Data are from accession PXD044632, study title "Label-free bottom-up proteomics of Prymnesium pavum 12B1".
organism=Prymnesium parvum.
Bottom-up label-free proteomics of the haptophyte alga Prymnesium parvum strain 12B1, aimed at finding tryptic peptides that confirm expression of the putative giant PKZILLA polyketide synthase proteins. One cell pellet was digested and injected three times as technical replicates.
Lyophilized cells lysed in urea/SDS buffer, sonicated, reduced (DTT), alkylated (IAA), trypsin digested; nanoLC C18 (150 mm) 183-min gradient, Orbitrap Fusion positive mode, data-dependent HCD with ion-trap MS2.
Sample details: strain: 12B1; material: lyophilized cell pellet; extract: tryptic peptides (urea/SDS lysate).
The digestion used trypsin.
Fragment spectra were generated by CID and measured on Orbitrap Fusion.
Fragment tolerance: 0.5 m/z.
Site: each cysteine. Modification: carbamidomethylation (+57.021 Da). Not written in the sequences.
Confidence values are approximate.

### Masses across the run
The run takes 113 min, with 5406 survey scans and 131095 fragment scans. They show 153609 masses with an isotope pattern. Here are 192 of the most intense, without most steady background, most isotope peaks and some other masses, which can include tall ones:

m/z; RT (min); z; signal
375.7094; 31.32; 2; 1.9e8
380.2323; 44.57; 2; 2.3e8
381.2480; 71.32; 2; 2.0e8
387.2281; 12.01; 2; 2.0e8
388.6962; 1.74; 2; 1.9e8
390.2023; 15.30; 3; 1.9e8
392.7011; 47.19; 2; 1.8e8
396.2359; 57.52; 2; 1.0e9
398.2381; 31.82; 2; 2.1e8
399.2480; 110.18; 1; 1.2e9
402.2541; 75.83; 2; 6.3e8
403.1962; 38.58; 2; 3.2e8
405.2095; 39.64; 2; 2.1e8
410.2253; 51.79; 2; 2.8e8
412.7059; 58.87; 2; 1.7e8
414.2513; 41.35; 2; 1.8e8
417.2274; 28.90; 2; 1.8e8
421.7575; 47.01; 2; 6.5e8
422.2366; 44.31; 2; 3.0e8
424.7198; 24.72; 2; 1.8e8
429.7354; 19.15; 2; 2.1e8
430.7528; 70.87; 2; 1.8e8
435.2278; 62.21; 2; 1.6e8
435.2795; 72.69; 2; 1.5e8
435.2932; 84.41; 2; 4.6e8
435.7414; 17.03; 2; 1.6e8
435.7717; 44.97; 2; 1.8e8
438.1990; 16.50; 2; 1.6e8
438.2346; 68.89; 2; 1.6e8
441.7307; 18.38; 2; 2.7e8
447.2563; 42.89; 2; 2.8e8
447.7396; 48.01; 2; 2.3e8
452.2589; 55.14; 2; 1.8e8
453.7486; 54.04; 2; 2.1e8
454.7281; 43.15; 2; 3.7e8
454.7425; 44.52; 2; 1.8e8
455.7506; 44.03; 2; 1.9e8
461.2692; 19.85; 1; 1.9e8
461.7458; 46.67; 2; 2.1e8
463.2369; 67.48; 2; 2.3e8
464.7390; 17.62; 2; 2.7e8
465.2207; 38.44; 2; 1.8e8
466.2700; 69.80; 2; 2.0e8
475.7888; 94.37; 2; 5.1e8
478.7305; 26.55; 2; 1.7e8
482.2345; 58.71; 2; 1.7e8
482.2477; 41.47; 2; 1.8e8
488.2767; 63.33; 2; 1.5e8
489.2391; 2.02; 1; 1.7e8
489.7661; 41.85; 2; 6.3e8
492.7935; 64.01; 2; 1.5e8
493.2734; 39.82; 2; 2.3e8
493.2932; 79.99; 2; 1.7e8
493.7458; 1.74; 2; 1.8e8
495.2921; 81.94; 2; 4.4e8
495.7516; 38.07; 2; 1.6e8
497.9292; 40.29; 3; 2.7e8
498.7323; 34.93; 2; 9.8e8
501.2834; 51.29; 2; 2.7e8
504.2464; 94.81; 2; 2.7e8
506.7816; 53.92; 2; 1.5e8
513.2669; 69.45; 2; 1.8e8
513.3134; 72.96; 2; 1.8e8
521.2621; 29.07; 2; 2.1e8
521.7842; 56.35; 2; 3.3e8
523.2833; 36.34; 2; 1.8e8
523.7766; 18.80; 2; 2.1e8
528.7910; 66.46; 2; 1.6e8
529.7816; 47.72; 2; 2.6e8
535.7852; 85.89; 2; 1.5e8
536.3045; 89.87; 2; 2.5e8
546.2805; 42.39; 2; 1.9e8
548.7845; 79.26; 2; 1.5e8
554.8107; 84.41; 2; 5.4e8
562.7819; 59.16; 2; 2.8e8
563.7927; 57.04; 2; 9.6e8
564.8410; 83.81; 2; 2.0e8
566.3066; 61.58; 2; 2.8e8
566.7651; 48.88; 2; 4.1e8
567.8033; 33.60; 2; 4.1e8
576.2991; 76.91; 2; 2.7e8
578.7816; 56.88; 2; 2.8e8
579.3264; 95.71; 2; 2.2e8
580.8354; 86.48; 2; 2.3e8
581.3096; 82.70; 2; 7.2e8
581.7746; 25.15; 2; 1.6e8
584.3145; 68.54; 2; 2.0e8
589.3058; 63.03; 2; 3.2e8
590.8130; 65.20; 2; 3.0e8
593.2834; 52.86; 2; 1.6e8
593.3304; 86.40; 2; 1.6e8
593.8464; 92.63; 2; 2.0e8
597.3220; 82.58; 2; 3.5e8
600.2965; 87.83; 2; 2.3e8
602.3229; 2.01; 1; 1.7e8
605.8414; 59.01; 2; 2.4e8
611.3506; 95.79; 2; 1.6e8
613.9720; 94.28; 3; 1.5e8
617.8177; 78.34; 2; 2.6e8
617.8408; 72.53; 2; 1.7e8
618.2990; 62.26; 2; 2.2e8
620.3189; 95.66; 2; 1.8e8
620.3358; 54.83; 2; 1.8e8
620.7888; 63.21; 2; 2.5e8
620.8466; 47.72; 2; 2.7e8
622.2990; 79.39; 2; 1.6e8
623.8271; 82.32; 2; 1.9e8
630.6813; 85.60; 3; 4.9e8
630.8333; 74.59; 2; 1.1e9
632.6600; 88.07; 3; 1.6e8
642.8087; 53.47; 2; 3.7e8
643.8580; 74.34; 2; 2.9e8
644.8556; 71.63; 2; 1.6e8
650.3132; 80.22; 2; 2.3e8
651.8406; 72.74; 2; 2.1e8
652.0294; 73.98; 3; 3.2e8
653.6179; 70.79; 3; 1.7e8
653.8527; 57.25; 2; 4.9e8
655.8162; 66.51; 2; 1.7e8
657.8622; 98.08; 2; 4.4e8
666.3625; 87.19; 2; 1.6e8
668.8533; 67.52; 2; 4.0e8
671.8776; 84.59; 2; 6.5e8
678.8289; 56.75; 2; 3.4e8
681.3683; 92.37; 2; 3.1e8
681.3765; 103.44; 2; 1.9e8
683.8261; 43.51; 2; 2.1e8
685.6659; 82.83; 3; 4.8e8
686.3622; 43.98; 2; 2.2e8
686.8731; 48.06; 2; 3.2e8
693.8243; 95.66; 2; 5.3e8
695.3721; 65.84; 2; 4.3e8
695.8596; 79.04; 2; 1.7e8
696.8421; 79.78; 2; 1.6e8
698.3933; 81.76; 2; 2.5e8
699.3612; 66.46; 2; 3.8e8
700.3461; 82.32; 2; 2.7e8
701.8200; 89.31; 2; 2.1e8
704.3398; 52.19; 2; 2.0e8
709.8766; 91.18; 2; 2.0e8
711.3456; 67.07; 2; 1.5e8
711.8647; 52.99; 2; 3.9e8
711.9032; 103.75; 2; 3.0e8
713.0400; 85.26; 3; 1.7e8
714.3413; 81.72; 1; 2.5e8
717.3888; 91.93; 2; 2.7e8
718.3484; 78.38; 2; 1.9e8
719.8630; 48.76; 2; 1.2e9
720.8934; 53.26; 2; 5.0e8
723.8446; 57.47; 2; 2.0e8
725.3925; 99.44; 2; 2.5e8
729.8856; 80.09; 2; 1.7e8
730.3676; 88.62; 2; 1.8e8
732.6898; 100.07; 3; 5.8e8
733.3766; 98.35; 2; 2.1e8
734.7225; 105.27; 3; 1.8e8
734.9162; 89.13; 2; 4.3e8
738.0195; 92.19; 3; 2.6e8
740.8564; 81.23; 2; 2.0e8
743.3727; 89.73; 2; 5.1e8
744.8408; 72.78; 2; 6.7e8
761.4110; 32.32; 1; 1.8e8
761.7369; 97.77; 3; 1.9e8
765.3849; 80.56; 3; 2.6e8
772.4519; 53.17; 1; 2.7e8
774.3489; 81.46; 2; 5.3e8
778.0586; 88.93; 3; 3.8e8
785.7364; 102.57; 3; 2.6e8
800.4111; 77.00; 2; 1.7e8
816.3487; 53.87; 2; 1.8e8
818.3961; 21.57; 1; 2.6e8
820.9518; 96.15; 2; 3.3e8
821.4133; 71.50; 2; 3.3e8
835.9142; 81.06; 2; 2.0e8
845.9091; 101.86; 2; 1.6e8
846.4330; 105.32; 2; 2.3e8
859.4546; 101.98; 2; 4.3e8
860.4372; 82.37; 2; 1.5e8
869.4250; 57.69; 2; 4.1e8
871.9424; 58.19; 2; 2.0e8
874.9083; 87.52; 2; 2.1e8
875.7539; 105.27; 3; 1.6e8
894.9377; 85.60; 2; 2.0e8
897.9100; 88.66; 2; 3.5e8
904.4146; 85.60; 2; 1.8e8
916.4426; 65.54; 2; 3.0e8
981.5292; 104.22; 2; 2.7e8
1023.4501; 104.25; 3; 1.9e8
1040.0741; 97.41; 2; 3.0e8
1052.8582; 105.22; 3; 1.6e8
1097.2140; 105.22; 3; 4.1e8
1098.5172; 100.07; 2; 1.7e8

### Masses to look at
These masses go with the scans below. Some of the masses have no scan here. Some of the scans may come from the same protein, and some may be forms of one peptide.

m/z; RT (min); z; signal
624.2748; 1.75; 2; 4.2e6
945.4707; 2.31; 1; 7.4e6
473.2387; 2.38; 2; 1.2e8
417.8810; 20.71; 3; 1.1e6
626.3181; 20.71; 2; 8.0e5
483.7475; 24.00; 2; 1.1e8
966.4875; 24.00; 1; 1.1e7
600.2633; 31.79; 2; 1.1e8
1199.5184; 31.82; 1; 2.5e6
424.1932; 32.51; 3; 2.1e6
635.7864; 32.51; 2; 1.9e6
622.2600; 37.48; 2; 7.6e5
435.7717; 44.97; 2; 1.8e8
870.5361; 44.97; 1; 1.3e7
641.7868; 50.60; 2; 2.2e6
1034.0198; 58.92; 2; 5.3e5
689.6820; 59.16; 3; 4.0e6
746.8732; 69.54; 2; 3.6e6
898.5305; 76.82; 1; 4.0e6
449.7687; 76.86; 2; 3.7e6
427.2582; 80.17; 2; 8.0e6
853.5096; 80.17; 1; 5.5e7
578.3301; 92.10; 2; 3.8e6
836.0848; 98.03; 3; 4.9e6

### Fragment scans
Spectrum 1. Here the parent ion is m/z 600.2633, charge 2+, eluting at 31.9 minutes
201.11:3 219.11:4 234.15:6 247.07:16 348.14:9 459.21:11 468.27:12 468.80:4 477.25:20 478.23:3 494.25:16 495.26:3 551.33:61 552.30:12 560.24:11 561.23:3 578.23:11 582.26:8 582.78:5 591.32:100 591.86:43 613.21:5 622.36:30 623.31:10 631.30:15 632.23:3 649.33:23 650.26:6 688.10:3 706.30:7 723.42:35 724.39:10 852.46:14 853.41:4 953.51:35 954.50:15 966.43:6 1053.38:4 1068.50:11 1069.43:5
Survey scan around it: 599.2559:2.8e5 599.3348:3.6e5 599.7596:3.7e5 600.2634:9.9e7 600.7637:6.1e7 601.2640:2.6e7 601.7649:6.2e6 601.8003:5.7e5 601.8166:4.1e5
Marked peaks: 234.15 -> y2 +SK, 494.25 -> y4 +PY, 551.33 -> y5 +G, 622.36 -> y6 +A, 723.42 -> y7 +T, 852.46 -> y8 +E, 953.51 -> y9 +T, 1068.50 -> y10 +D, 247.07 -> b2 +MD, 348.14 -> b3 +T, 477.25 -> b4 +E, 578.23 -> b5 +T, 649.33 -> b6 +A, 706.30 -> b7 +G, 966.43 -> b9 +PY, 1053.38 -> b10 +S, 468.27 -> y9-H2O(2+), 459.21 -> b4-H2O, 560.24 -> b5-H2O, 631.30 -> b6-H2O, 219.11 -> a2, 591.32 -> prec-H2O(2+), 478.23 -> b4 iso1, 495.26 -> y4 iso1, 552.30 -> y5 iso1, 623.31 -> y6 iso1, 632.23 -> b6-H2O iso1, 650.26 -> b6 iso1, 724.39 -> y7 iso1, 853.41 -> y8 iso1, 954.50 -> y9 iso1, 1069.43 -> y10 iso1
Peptide call: MDTETAGPYSK
How sure: 0.99

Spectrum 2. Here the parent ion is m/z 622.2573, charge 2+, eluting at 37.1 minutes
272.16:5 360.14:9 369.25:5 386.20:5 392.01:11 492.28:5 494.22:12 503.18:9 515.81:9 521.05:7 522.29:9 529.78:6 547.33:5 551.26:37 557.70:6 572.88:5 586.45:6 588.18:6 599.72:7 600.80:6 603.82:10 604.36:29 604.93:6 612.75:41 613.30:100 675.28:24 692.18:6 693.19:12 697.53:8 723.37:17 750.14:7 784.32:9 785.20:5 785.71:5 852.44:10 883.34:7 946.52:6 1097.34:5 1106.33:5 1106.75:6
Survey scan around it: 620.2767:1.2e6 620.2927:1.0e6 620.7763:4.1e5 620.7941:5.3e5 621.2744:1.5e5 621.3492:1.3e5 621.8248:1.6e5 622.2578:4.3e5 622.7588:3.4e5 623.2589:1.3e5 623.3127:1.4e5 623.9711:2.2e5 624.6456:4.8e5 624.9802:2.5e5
Relative to scan 1, the neutral mass is about 43.99 Da heavier. Recurring here: scan 1's y4, y5, y7 and y8. Shifted by that mass: that scan's b3 to 392.01, b4 to 521.05, b6 to 693.19, b7 to 750.14, b10 to 1097.34.
Marked peaks: 494.22 -> y4, 551.26 -> y5 +G, 723.37 -> y7 +TA, 852.44 -> y8 +E, 392.01 -> b3 +(fo)-M(ox)DT, 521.05 -> b4 +E, 693.19 -> b6 +TA, 750.14 -> b7 +G, 1097.34 -> b10 +PYS, 503.18 -> b4-H2O, 675.28 -> b6-H2O, 604.36 -> y6-H2O or b5-H2O, 613.30 -> prec-H2O(2+)
Peptide call: (fo)-M(ox)DTETAGPYSK
How sure: 0.85

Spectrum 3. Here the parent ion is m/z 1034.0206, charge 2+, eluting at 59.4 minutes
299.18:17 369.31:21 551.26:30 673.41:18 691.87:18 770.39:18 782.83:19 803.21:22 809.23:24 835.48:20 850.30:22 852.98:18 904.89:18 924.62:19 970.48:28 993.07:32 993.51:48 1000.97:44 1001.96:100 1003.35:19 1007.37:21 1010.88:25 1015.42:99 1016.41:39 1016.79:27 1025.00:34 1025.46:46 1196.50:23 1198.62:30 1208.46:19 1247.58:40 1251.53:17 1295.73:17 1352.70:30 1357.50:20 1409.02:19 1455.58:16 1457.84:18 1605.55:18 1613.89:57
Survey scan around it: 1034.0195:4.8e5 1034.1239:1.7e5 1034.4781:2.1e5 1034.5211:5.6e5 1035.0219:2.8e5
Marked peaks: 551.26 -> y5, 1457.84 -> y13, 1613.89 -> y15 +GV, 970.48 -> y18(2+) +LLV, 1198.62 -> b11-NH3, 835.48 -> b8-NH3 or y8-NH3, 1025.00 -> prec-H2O(2+)
Peptide call: QLLVGVNKM(ox)DTETAGPYSK
How sure: 0.90

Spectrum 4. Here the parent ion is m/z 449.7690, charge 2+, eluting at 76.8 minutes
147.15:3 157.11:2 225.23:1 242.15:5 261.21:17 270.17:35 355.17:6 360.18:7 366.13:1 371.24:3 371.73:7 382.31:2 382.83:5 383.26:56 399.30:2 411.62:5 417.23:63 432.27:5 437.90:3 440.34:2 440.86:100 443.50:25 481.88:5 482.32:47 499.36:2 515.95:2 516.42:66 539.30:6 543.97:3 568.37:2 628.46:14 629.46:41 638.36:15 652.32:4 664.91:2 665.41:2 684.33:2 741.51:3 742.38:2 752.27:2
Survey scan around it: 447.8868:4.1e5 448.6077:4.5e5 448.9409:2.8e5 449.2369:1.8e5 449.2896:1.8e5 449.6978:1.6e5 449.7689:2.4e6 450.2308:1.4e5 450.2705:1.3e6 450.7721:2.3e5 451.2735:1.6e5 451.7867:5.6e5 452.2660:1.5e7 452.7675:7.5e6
Marked peaks: 147.15 -> y1 +K, 261.21 -> y2 +N, 360.18 -> y3 +V, 417.23 -> y4 +G, 516.42 -> y5 +V, 629.46 -> y6 +L, 371.73 -> y7(2+) +L, 157.11 -> b1 +(fo)-Q, 270.17 -> b2 +L, 383.26 -> b3 +L, 482.32 -> b4 +V, 539.30 -> b5 +G, 638.36 -> b6 +V, 499.36 -> y5-NH3, 242.15 -> a2, 355.17 -> a3, 440.86 -> prec-H2O(2+)
Peptide call: (fo)-QLLVGVNK
How sure: 0.90

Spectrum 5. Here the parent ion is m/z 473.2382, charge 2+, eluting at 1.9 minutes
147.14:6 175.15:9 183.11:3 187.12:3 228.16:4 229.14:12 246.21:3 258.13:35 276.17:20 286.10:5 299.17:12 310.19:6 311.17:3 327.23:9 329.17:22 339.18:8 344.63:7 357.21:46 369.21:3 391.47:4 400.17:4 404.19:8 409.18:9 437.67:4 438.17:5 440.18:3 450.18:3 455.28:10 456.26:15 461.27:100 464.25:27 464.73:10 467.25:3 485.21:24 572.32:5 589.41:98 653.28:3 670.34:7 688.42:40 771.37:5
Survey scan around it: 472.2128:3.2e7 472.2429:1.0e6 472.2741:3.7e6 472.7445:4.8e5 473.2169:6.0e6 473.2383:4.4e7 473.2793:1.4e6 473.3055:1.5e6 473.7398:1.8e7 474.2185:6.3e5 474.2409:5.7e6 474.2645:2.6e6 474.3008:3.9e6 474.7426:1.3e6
Marked peaks: 175.15 -> y1 +R, 276.17 -> y2 +T, 404.19 -> y3 +Q, 461.27 -> y4 +G, 589.41 -> y5 +Q, 688.42 -> y6 +V, 409.18 -> y7(2+) +E, 258.13 -> b3 +AGE, 357.21 -> b4 +V, 485.21 -> b5 +Q, 771.37 -> b8 +GQT, 572.32 -> y5-NH3, 339.18 -> b4-H2O, 467.25 -> b5-H2O, 653.28 -> b7-NH3, 329.17 -> a4, 464.25 -> prec-H2O(2+)
Peptide call: AGEVQGQTR
How sure: 0.99

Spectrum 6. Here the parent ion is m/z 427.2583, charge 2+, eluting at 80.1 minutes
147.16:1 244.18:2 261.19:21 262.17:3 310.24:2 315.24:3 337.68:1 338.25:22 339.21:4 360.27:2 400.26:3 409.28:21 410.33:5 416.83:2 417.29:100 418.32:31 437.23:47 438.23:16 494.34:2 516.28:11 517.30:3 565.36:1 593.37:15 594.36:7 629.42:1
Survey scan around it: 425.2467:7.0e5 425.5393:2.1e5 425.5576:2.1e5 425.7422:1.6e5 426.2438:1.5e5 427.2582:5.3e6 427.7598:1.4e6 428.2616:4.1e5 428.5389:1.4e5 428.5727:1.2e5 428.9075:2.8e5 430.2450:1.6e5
Against scan 4, the neutral mass is about 45.02 Da lighter. The peaks in common include scan 4's y1, y2, y3, y4 and y5. Shifted by that mass: scan 4's b3 to 338.25, b4 to 437.23, b5 to 494.34, b6 to 593.37.
Marked peaks: 147.16 -> y1 +K, 261.19 -> y2 +N, 360.27 -> y3 +V, 417.29 -> y4 +G, 516.28 -> y5 +V, 315.24 -> y6(2+) +L, 338.25 -> b3 +(pyro)-QLL, 437.23 -> b4 +V, 494.34 -> b5 +G, 593.37 -> b6 +V, 244.18 -> y2-NH3, 400.26 -> y4-NH3, 310.24 -> a3, 409.28 -> a4, 438.23 -> b4 iso1, 517.30 -> y5 iso1, 594.36 -> b6 iso1
Peptide call: (pyro)-QLLVGVNK
How sure: 0.99

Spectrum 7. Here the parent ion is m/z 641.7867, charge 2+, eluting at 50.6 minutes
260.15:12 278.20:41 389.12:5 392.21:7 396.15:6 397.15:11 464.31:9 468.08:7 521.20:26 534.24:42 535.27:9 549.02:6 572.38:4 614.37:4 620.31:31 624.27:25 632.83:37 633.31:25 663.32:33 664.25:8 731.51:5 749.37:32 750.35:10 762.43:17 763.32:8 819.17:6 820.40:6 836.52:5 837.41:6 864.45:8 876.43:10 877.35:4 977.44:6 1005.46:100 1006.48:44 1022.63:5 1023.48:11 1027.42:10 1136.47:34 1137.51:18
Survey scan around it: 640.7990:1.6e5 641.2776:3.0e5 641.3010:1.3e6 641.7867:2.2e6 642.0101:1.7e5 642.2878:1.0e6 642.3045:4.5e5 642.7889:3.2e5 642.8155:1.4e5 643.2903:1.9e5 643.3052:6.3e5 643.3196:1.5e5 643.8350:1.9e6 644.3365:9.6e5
Marked peaks: 278.20 -> y2 +MK, 464.31 -> y4 +GE, 521.20 -> y5 +G, 620.31 -> y6 +V, 749.37 -> y7 +E, 864.45 -> y8 +D, 1027.42 -> y9 +Y, 534.24 -> b4, 663.32 -> b5 +E, 762.43 -> b6 +V, 876.43 -> b8 +GG, 1005.46 -> b9 +E, 1136.47 -> b10 +M, 260.15 -> y2-H2O, 389.12 -> y3-H2O, 731.51 -> y7-H2O, 977.44 -> a9, 632.83 -> prec-H2O(2+), 535.27 -> b4 iso1, 664.25 -> b5 iso1, 750.35 -> y7 iso1, 763.32 -> b6 iso1, 877.35 -> b8 iso1, 1006.48 -> b9 iso1, 1137.51 -> b10 iso1
Peptide call: (fo)-ARYDEVGGEMK
How sure: 0.85

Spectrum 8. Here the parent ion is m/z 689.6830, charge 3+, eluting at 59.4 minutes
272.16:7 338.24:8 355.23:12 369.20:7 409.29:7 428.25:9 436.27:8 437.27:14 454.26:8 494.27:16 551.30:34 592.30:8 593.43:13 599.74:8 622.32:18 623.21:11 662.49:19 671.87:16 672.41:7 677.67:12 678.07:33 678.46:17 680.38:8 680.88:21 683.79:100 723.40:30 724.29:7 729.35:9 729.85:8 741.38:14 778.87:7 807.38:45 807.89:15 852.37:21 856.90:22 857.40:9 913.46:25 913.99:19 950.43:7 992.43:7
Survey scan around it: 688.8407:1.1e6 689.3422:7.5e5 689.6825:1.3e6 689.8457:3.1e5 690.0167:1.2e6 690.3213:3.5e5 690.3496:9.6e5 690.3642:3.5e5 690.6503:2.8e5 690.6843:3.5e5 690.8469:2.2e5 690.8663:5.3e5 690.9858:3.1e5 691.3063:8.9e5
Against scan 2, the neutral mass is about 823.53 Da heavier. The peaks in common include scan 2's y4, y5, y7 and y8.
Marked peaks: 494.27 -> y4, 551.30 -> y5 +G, 622.32 -> y6 +A, 723.40 -> y7 +T, 852.37 -> y8 +E, 672.41 -> y12(2+), 729.35 -> y13(2+) +N, 807.38 -> y15(2+) +GV, 856.90 -> y16(2+) +V, 913.46 -> y17(2+) +L, 355.23 -> b3 +QLL, 454.26 -> b4 +V, 338.24 -> b3-NH3, 436.27 -> b4-H2O, 437.27 -> b4-NH3, 592.30 -> b6-H2O, 593.43 -> b6-NH3, 683.79 -> prec-H2O(3+), 724.29 -> y7 iso1
Peptide call: QLLVGVNKM(ox)DTETAGPYSK
How sure: 0.99

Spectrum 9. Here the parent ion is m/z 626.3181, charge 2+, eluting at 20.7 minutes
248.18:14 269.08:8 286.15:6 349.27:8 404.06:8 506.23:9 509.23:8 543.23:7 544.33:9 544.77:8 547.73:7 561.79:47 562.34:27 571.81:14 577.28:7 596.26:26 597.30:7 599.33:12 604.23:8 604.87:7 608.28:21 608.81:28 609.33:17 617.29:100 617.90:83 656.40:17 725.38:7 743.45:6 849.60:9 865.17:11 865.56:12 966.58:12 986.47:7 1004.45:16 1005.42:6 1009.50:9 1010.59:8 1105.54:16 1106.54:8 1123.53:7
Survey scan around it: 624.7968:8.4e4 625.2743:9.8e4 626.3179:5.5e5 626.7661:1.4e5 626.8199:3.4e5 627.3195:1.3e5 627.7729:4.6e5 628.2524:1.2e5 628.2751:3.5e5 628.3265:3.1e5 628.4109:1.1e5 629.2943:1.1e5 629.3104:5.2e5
Marked peaks: 248.18 -> y2 +TK, 349.27 -> y3 +T, 509.23 -> y4 +C, 596.26 -> y5 +S, 966.58 -> y9, 561.79 -> y10(2+) +R, 286.15 -> b2 +ER, 543.23 -> b5 +GVT, 656.40 -> b6 +I, 743.45 -> b7 +S, 1004.45 -> b9 +CT, 1105.54 -> b10 +T, 269.08 -> b2-NH3, 725.38 -> b7-H2O, 986.47 -> b9-H2O, 617.29 -> prec-H2O(2+), 597.30 -> y5 iso1, 1005.42 -> b9 iso1, 1106.54 -> b10 iso1
Peptide call: ERGVTISCTTK
How sure: 0.99

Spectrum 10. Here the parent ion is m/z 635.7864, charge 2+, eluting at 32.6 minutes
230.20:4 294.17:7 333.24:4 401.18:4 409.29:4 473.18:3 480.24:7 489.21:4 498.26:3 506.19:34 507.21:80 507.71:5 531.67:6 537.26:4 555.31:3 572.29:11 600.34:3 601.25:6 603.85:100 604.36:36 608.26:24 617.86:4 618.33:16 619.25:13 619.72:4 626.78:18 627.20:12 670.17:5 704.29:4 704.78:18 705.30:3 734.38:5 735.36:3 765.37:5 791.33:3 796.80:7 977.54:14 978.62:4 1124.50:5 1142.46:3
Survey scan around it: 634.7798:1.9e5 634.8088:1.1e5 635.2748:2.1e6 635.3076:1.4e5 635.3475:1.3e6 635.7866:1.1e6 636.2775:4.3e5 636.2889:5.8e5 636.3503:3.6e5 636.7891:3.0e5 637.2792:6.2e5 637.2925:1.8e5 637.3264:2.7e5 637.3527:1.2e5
Marked peaks: 294.17 -> y2 +M(ox)K, 480.24 -> y4 +GE, 537.26 -> y5 +G, 765.37 -> y7 +EV, 600.34 -> y10(2+) +RYD, 506.19 -> b4, 734.38 -> b6 +EV, 791.33 -> b7 +G, 977.54 -> b9 +GE, 1124.50 -> b10 +M(ox), 489.21 -> b4-NH3, 618.33 -> y6-H2O or b5-NH3, 626.78 -> prec-H2O(2+), 735.36 -> b6 iso1, 978.62 -> b9 iso1
Peptide call: ARYDEVGGEM(ox)K
How sure: 0.99

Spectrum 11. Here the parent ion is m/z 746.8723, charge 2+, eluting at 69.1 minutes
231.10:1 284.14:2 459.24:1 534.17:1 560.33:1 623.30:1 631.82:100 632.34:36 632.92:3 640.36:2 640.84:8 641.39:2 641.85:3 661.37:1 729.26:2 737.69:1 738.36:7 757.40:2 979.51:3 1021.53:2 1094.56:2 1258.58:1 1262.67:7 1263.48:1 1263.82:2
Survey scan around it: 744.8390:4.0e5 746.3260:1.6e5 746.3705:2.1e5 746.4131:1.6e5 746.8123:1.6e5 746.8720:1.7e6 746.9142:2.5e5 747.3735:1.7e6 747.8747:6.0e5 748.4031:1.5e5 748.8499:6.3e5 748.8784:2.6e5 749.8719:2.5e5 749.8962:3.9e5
Marked peaks: 459.24 -> y4, 560.33 -> y5 +T, 661.37 -> y6 +T, 979.51 -> y9 +GNF, 1262.67 -> y12 +PAD, 631.82 -> y12(2+), 231.10 -> b2 +MV, 1263.48 -> y12 iso1
Peptide call: MVPADGNFTTAIQK
How sure: 0.90

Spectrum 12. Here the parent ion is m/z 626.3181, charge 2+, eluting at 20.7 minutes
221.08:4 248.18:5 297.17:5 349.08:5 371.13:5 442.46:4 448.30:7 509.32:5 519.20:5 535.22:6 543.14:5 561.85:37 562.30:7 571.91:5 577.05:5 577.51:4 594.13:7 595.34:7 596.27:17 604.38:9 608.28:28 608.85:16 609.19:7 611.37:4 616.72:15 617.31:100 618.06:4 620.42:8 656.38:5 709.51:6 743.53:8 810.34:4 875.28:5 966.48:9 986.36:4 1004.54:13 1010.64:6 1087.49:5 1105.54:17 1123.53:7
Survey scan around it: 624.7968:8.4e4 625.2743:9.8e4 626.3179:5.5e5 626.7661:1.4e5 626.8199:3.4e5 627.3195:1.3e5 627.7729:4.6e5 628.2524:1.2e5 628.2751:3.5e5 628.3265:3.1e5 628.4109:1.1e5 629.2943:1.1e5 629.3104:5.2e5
The same precursor as scan 9 and at about the same time. The peaks in common include that scan's b9, b10, y2, y3, y4, y5, y9 and y10(2+).
Marked peaks: 248.18 -> y2 +TK, 349.08 -> y3 +T, 509.32 -> y4 +C, 596.27 -> y5 +S, 709.51 -> y6 +I, 810.34 -> y7 +T, 966.48 -> y9 +GV, 561.85 -> y10(2+) +R, 656.38 -> b6, 743.53 -> b7 +S, 1004.54 -> b9 +CT, 1105.54 -> b10 +T, 1087.49 -> b10-H2O, 617.31 -> prec-H2O(2+)
Peptide call: ERGVTISCTTK
How sure: 0.99

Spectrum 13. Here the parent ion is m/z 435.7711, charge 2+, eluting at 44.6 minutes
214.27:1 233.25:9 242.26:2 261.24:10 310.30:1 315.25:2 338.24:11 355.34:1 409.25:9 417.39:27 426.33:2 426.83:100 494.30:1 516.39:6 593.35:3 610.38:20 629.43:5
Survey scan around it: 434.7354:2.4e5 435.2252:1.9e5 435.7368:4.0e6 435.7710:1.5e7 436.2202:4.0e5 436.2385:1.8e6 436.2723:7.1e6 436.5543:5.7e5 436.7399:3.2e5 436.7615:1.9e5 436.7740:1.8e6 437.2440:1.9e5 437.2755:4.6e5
Compared with scan 6, this peptide measures about 17.03 Da heavier. Recurring here: that scan's y2, y4 and y5. Shifted by that mass: scan 6's b3 to 355.34, b6 to 610.38.
Marked peaks: 261.24 -> y2 +NK, 417.39 -> y4 +GV, 516.39 -> y5 +V, 629.43 -> y6 +L, 242.26 -> b2 +QL, 355.34 -> b3 +L, 610.38 -> b6 +VGV, 338.24 -> b3-NH3, 593.35 -> b6-NH3, 214.27 -> a2, 426.83 -> prec-H2O(2+)
Peptide call: QLLVGVNK
How sure: 0.99

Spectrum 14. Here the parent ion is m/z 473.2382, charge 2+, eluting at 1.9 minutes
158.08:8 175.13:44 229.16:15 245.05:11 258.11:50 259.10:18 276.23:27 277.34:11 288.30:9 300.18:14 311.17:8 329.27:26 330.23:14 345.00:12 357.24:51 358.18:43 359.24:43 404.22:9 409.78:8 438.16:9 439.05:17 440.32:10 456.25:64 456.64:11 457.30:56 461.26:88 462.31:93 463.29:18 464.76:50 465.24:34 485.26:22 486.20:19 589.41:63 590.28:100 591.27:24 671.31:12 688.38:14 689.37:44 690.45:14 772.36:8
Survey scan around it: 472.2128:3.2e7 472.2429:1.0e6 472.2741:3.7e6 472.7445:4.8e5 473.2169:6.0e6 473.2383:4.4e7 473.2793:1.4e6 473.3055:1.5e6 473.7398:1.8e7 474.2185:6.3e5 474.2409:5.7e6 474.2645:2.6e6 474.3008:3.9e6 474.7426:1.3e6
The same precursor as scan 5 and at about the same time. Shared peaks include that scan's b4, b5, y1, y2, y3, y4, y5 and y6.
Marked peaks: 175.13 -> y1 +R, 276.23 -> y2 +T, 404.22 -> y3 +Q, 461.26 -> y4 +G, 589.41 -> y5 +Q, 688.38 -> y6 +V, 345.00 -> y6(2+), 258.11 -> b3 +AGE, 357.24 -> b4 +V, 485.26 -> b5 +Q, 158.08 -> y1-NH3
Peptide call: AGEVQGQTR
How sure: 0.99

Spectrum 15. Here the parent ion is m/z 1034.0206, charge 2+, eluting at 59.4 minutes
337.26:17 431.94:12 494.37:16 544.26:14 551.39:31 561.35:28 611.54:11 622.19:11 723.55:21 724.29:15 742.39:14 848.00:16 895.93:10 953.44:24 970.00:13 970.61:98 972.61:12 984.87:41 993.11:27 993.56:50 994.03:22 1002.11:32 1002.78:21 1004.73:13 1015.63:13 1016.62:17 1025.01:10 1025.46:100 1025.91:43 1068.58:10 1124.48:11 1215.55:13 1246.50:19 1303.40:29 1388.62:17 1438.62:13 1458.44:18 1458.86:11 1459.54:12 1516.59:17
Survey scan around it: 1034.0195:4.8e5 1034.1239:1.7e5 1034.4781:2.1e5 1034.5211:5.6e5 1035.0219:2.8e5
The same neutral mass as scan 8, in a different charge state and at about the same time. Recurring here: that scan's y5, y6 and y7.
Marked peaks: 551.39 -> y5, 622.19 -> y6 +A, 723.55 -> y7 +T, 953.44 -> y9 +TE, 1068.58 -> y10 +D, 970.00 -> y18(2+), 724.29 -> b7, 1516.59 -> b14, 848.00 -> y16-H2O(2+), 337.26 -> b3-H2O, 494.37 -> y4 or b5-NH3, 1215.55 -> y11 or b11, 1025.46 -> prec-H2O(2+), 1025.91 -> prec-NH3(2+)
Peptide call: QLLVGVNKM(ox)DTETAGPYSK
How sure: 0.99

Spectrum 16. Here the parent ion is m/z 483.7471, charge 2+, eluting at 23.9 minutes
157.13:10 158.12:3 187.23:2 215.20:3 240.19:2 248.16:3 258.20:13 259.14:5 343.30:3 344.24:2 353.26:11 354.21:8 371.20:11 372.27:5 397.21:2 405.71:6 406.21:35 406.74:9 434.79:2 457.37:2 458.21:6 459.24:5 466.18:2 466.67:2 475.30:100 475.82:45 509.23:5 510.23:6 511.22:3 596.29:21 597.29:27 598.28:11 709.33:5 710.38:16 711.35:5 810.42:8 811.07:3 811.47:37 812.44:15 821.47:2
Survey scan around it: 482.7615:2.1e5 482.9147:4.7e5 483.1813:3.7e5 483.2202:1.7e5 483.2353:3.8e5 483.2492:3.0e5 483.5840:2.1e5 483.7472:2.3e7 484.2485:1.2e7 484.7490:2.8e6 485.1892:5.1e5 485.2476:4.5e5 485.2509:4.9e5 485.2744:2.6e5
Against scan 9, this peptide measures about 285.14 Da lighter. Recurring here: that scan's y2, y4 and y5. Shifted by that mass: that scan's b5 to 258.20 (b3 here), b6 to 371.20 (b4 here), b7 to 458.21 (b5 here).
Marked peaks: 248.16 -> y2 +TK, 509.23 -> y4 +CT, 596.29 -> y5 +S, 709.33 -> y6 +I, 810.42 -> y7 +T, 405.71 -> y7(2+), 157.13 -> b2 +GV, 258.20 -> b3 +T, 371.20 -> b4 +I, 458.21 -> b5 +S, 240.19 -> b3-H2O, 353.26 -> b4-H2O, 343.30 -> a4
Peptide call: GVTISCTTK
How sure: 0.99

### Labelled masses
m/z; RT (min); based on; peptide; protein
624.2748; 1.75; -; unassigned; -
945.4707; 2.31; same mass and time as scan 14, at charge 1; AGEVQGQTR; Tr-type G domain-containing protein (A0AB34JRC3)
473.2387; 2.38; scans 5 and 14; AGEVQGQTR; Tr-type G domain-containing protein (A0AB34JRC3)
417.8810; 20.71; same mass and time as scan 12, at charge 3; ERGVTISCTTK; Tr-type G domain-containing protein (A0AB34JRC3)
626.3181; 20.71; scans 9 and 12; ERGVTISCTTK; Tr-type G domain-containing protein (A0AB34JRC3)
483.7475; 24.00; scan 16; GVTISCTTK; Tr-type G domain-containing protein (A0AB34JRC3)
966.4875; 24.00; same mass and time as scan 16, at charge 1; GVTISCTTK; Tr-type G domain-containing protein (A0AB34JRC3)
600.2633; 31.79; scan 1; MDTETAGPYSK; Tr-type G domain-containing protein (A0AB34JRC3)
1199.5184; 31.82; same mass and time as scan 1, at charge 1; MDTETAGPYSK; Tr-type G domain-containing protein (A0AB34JRC3)
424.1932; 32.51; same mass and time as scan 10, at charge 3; ARYDEVGGEM(ox)K; Tr-type G domain-containing protein (A0AB34JRC3)
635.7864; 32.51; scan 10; ARYDEVGGEM(ox)K; Tr-type G domain-containing protein (A0AB34JRC3)
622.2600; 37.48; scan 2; (fo)-M(ox)DTETAGPYSK; Tr-type G domain-containing protein (A0AB34JRC3)
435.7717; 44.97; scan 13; QLLVGVNK; Tr-type G domain-containing protein (A0AB34JRC3)
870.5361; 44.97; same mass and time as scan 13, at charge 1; QLLVGVNK; Tr-type G domain-containing protein (A0AB34JRC3)
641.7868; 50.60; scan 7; (fo)-ARYDEVGGEMK; Tr-type G domain-containing protein (A0AB34JRC3)
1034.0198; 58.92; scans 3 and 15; QLLVGVNKM(ox)DTETAGPYSK; Tr-type G domain-containing protein (A0AB34JRC3)
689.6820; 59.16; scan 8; QLLVGVNKM(ox)DTETAGPYSK; Tr-type G domain-containing protein (A0AB34JRC3)
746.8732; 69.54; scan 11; MVPADGNFTTAIQK; Tr-type G domain-containing protein (A0AB34JRC3)
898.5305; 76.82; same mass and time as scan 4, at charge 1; (fo)-QLLVGVNK; Tr-type G domain-containing protein (A0AB34JRC3)
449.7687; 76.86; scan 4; (fo)-QLLVGVNK; Tr-type G domain-containing protein (A0AB34JRC3)
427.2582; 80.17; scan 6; (pyro)-QLLVGVNK; Tr-type G domain-containing protein (A0AB34JRC3)
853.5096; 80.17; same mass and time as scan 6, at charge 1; (pyro)-QLLVGVNK; Tr-type G domain-containing protein (A0AB34JRC3)
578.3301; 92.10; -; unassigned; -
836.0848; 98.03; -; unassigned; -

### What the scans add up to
- Scans 1, 2, 3, 4, 5, 6, 7, 8, 9, 10, 11, 12, 13, 14, 15 and 16: 8 peptides of Tr-type G domain-containing protein (AB1Y20_019518, A0AB34JRC3). These scans cover residues 70-80, 117-130, 135-143 and 156-185 of its 478 residues.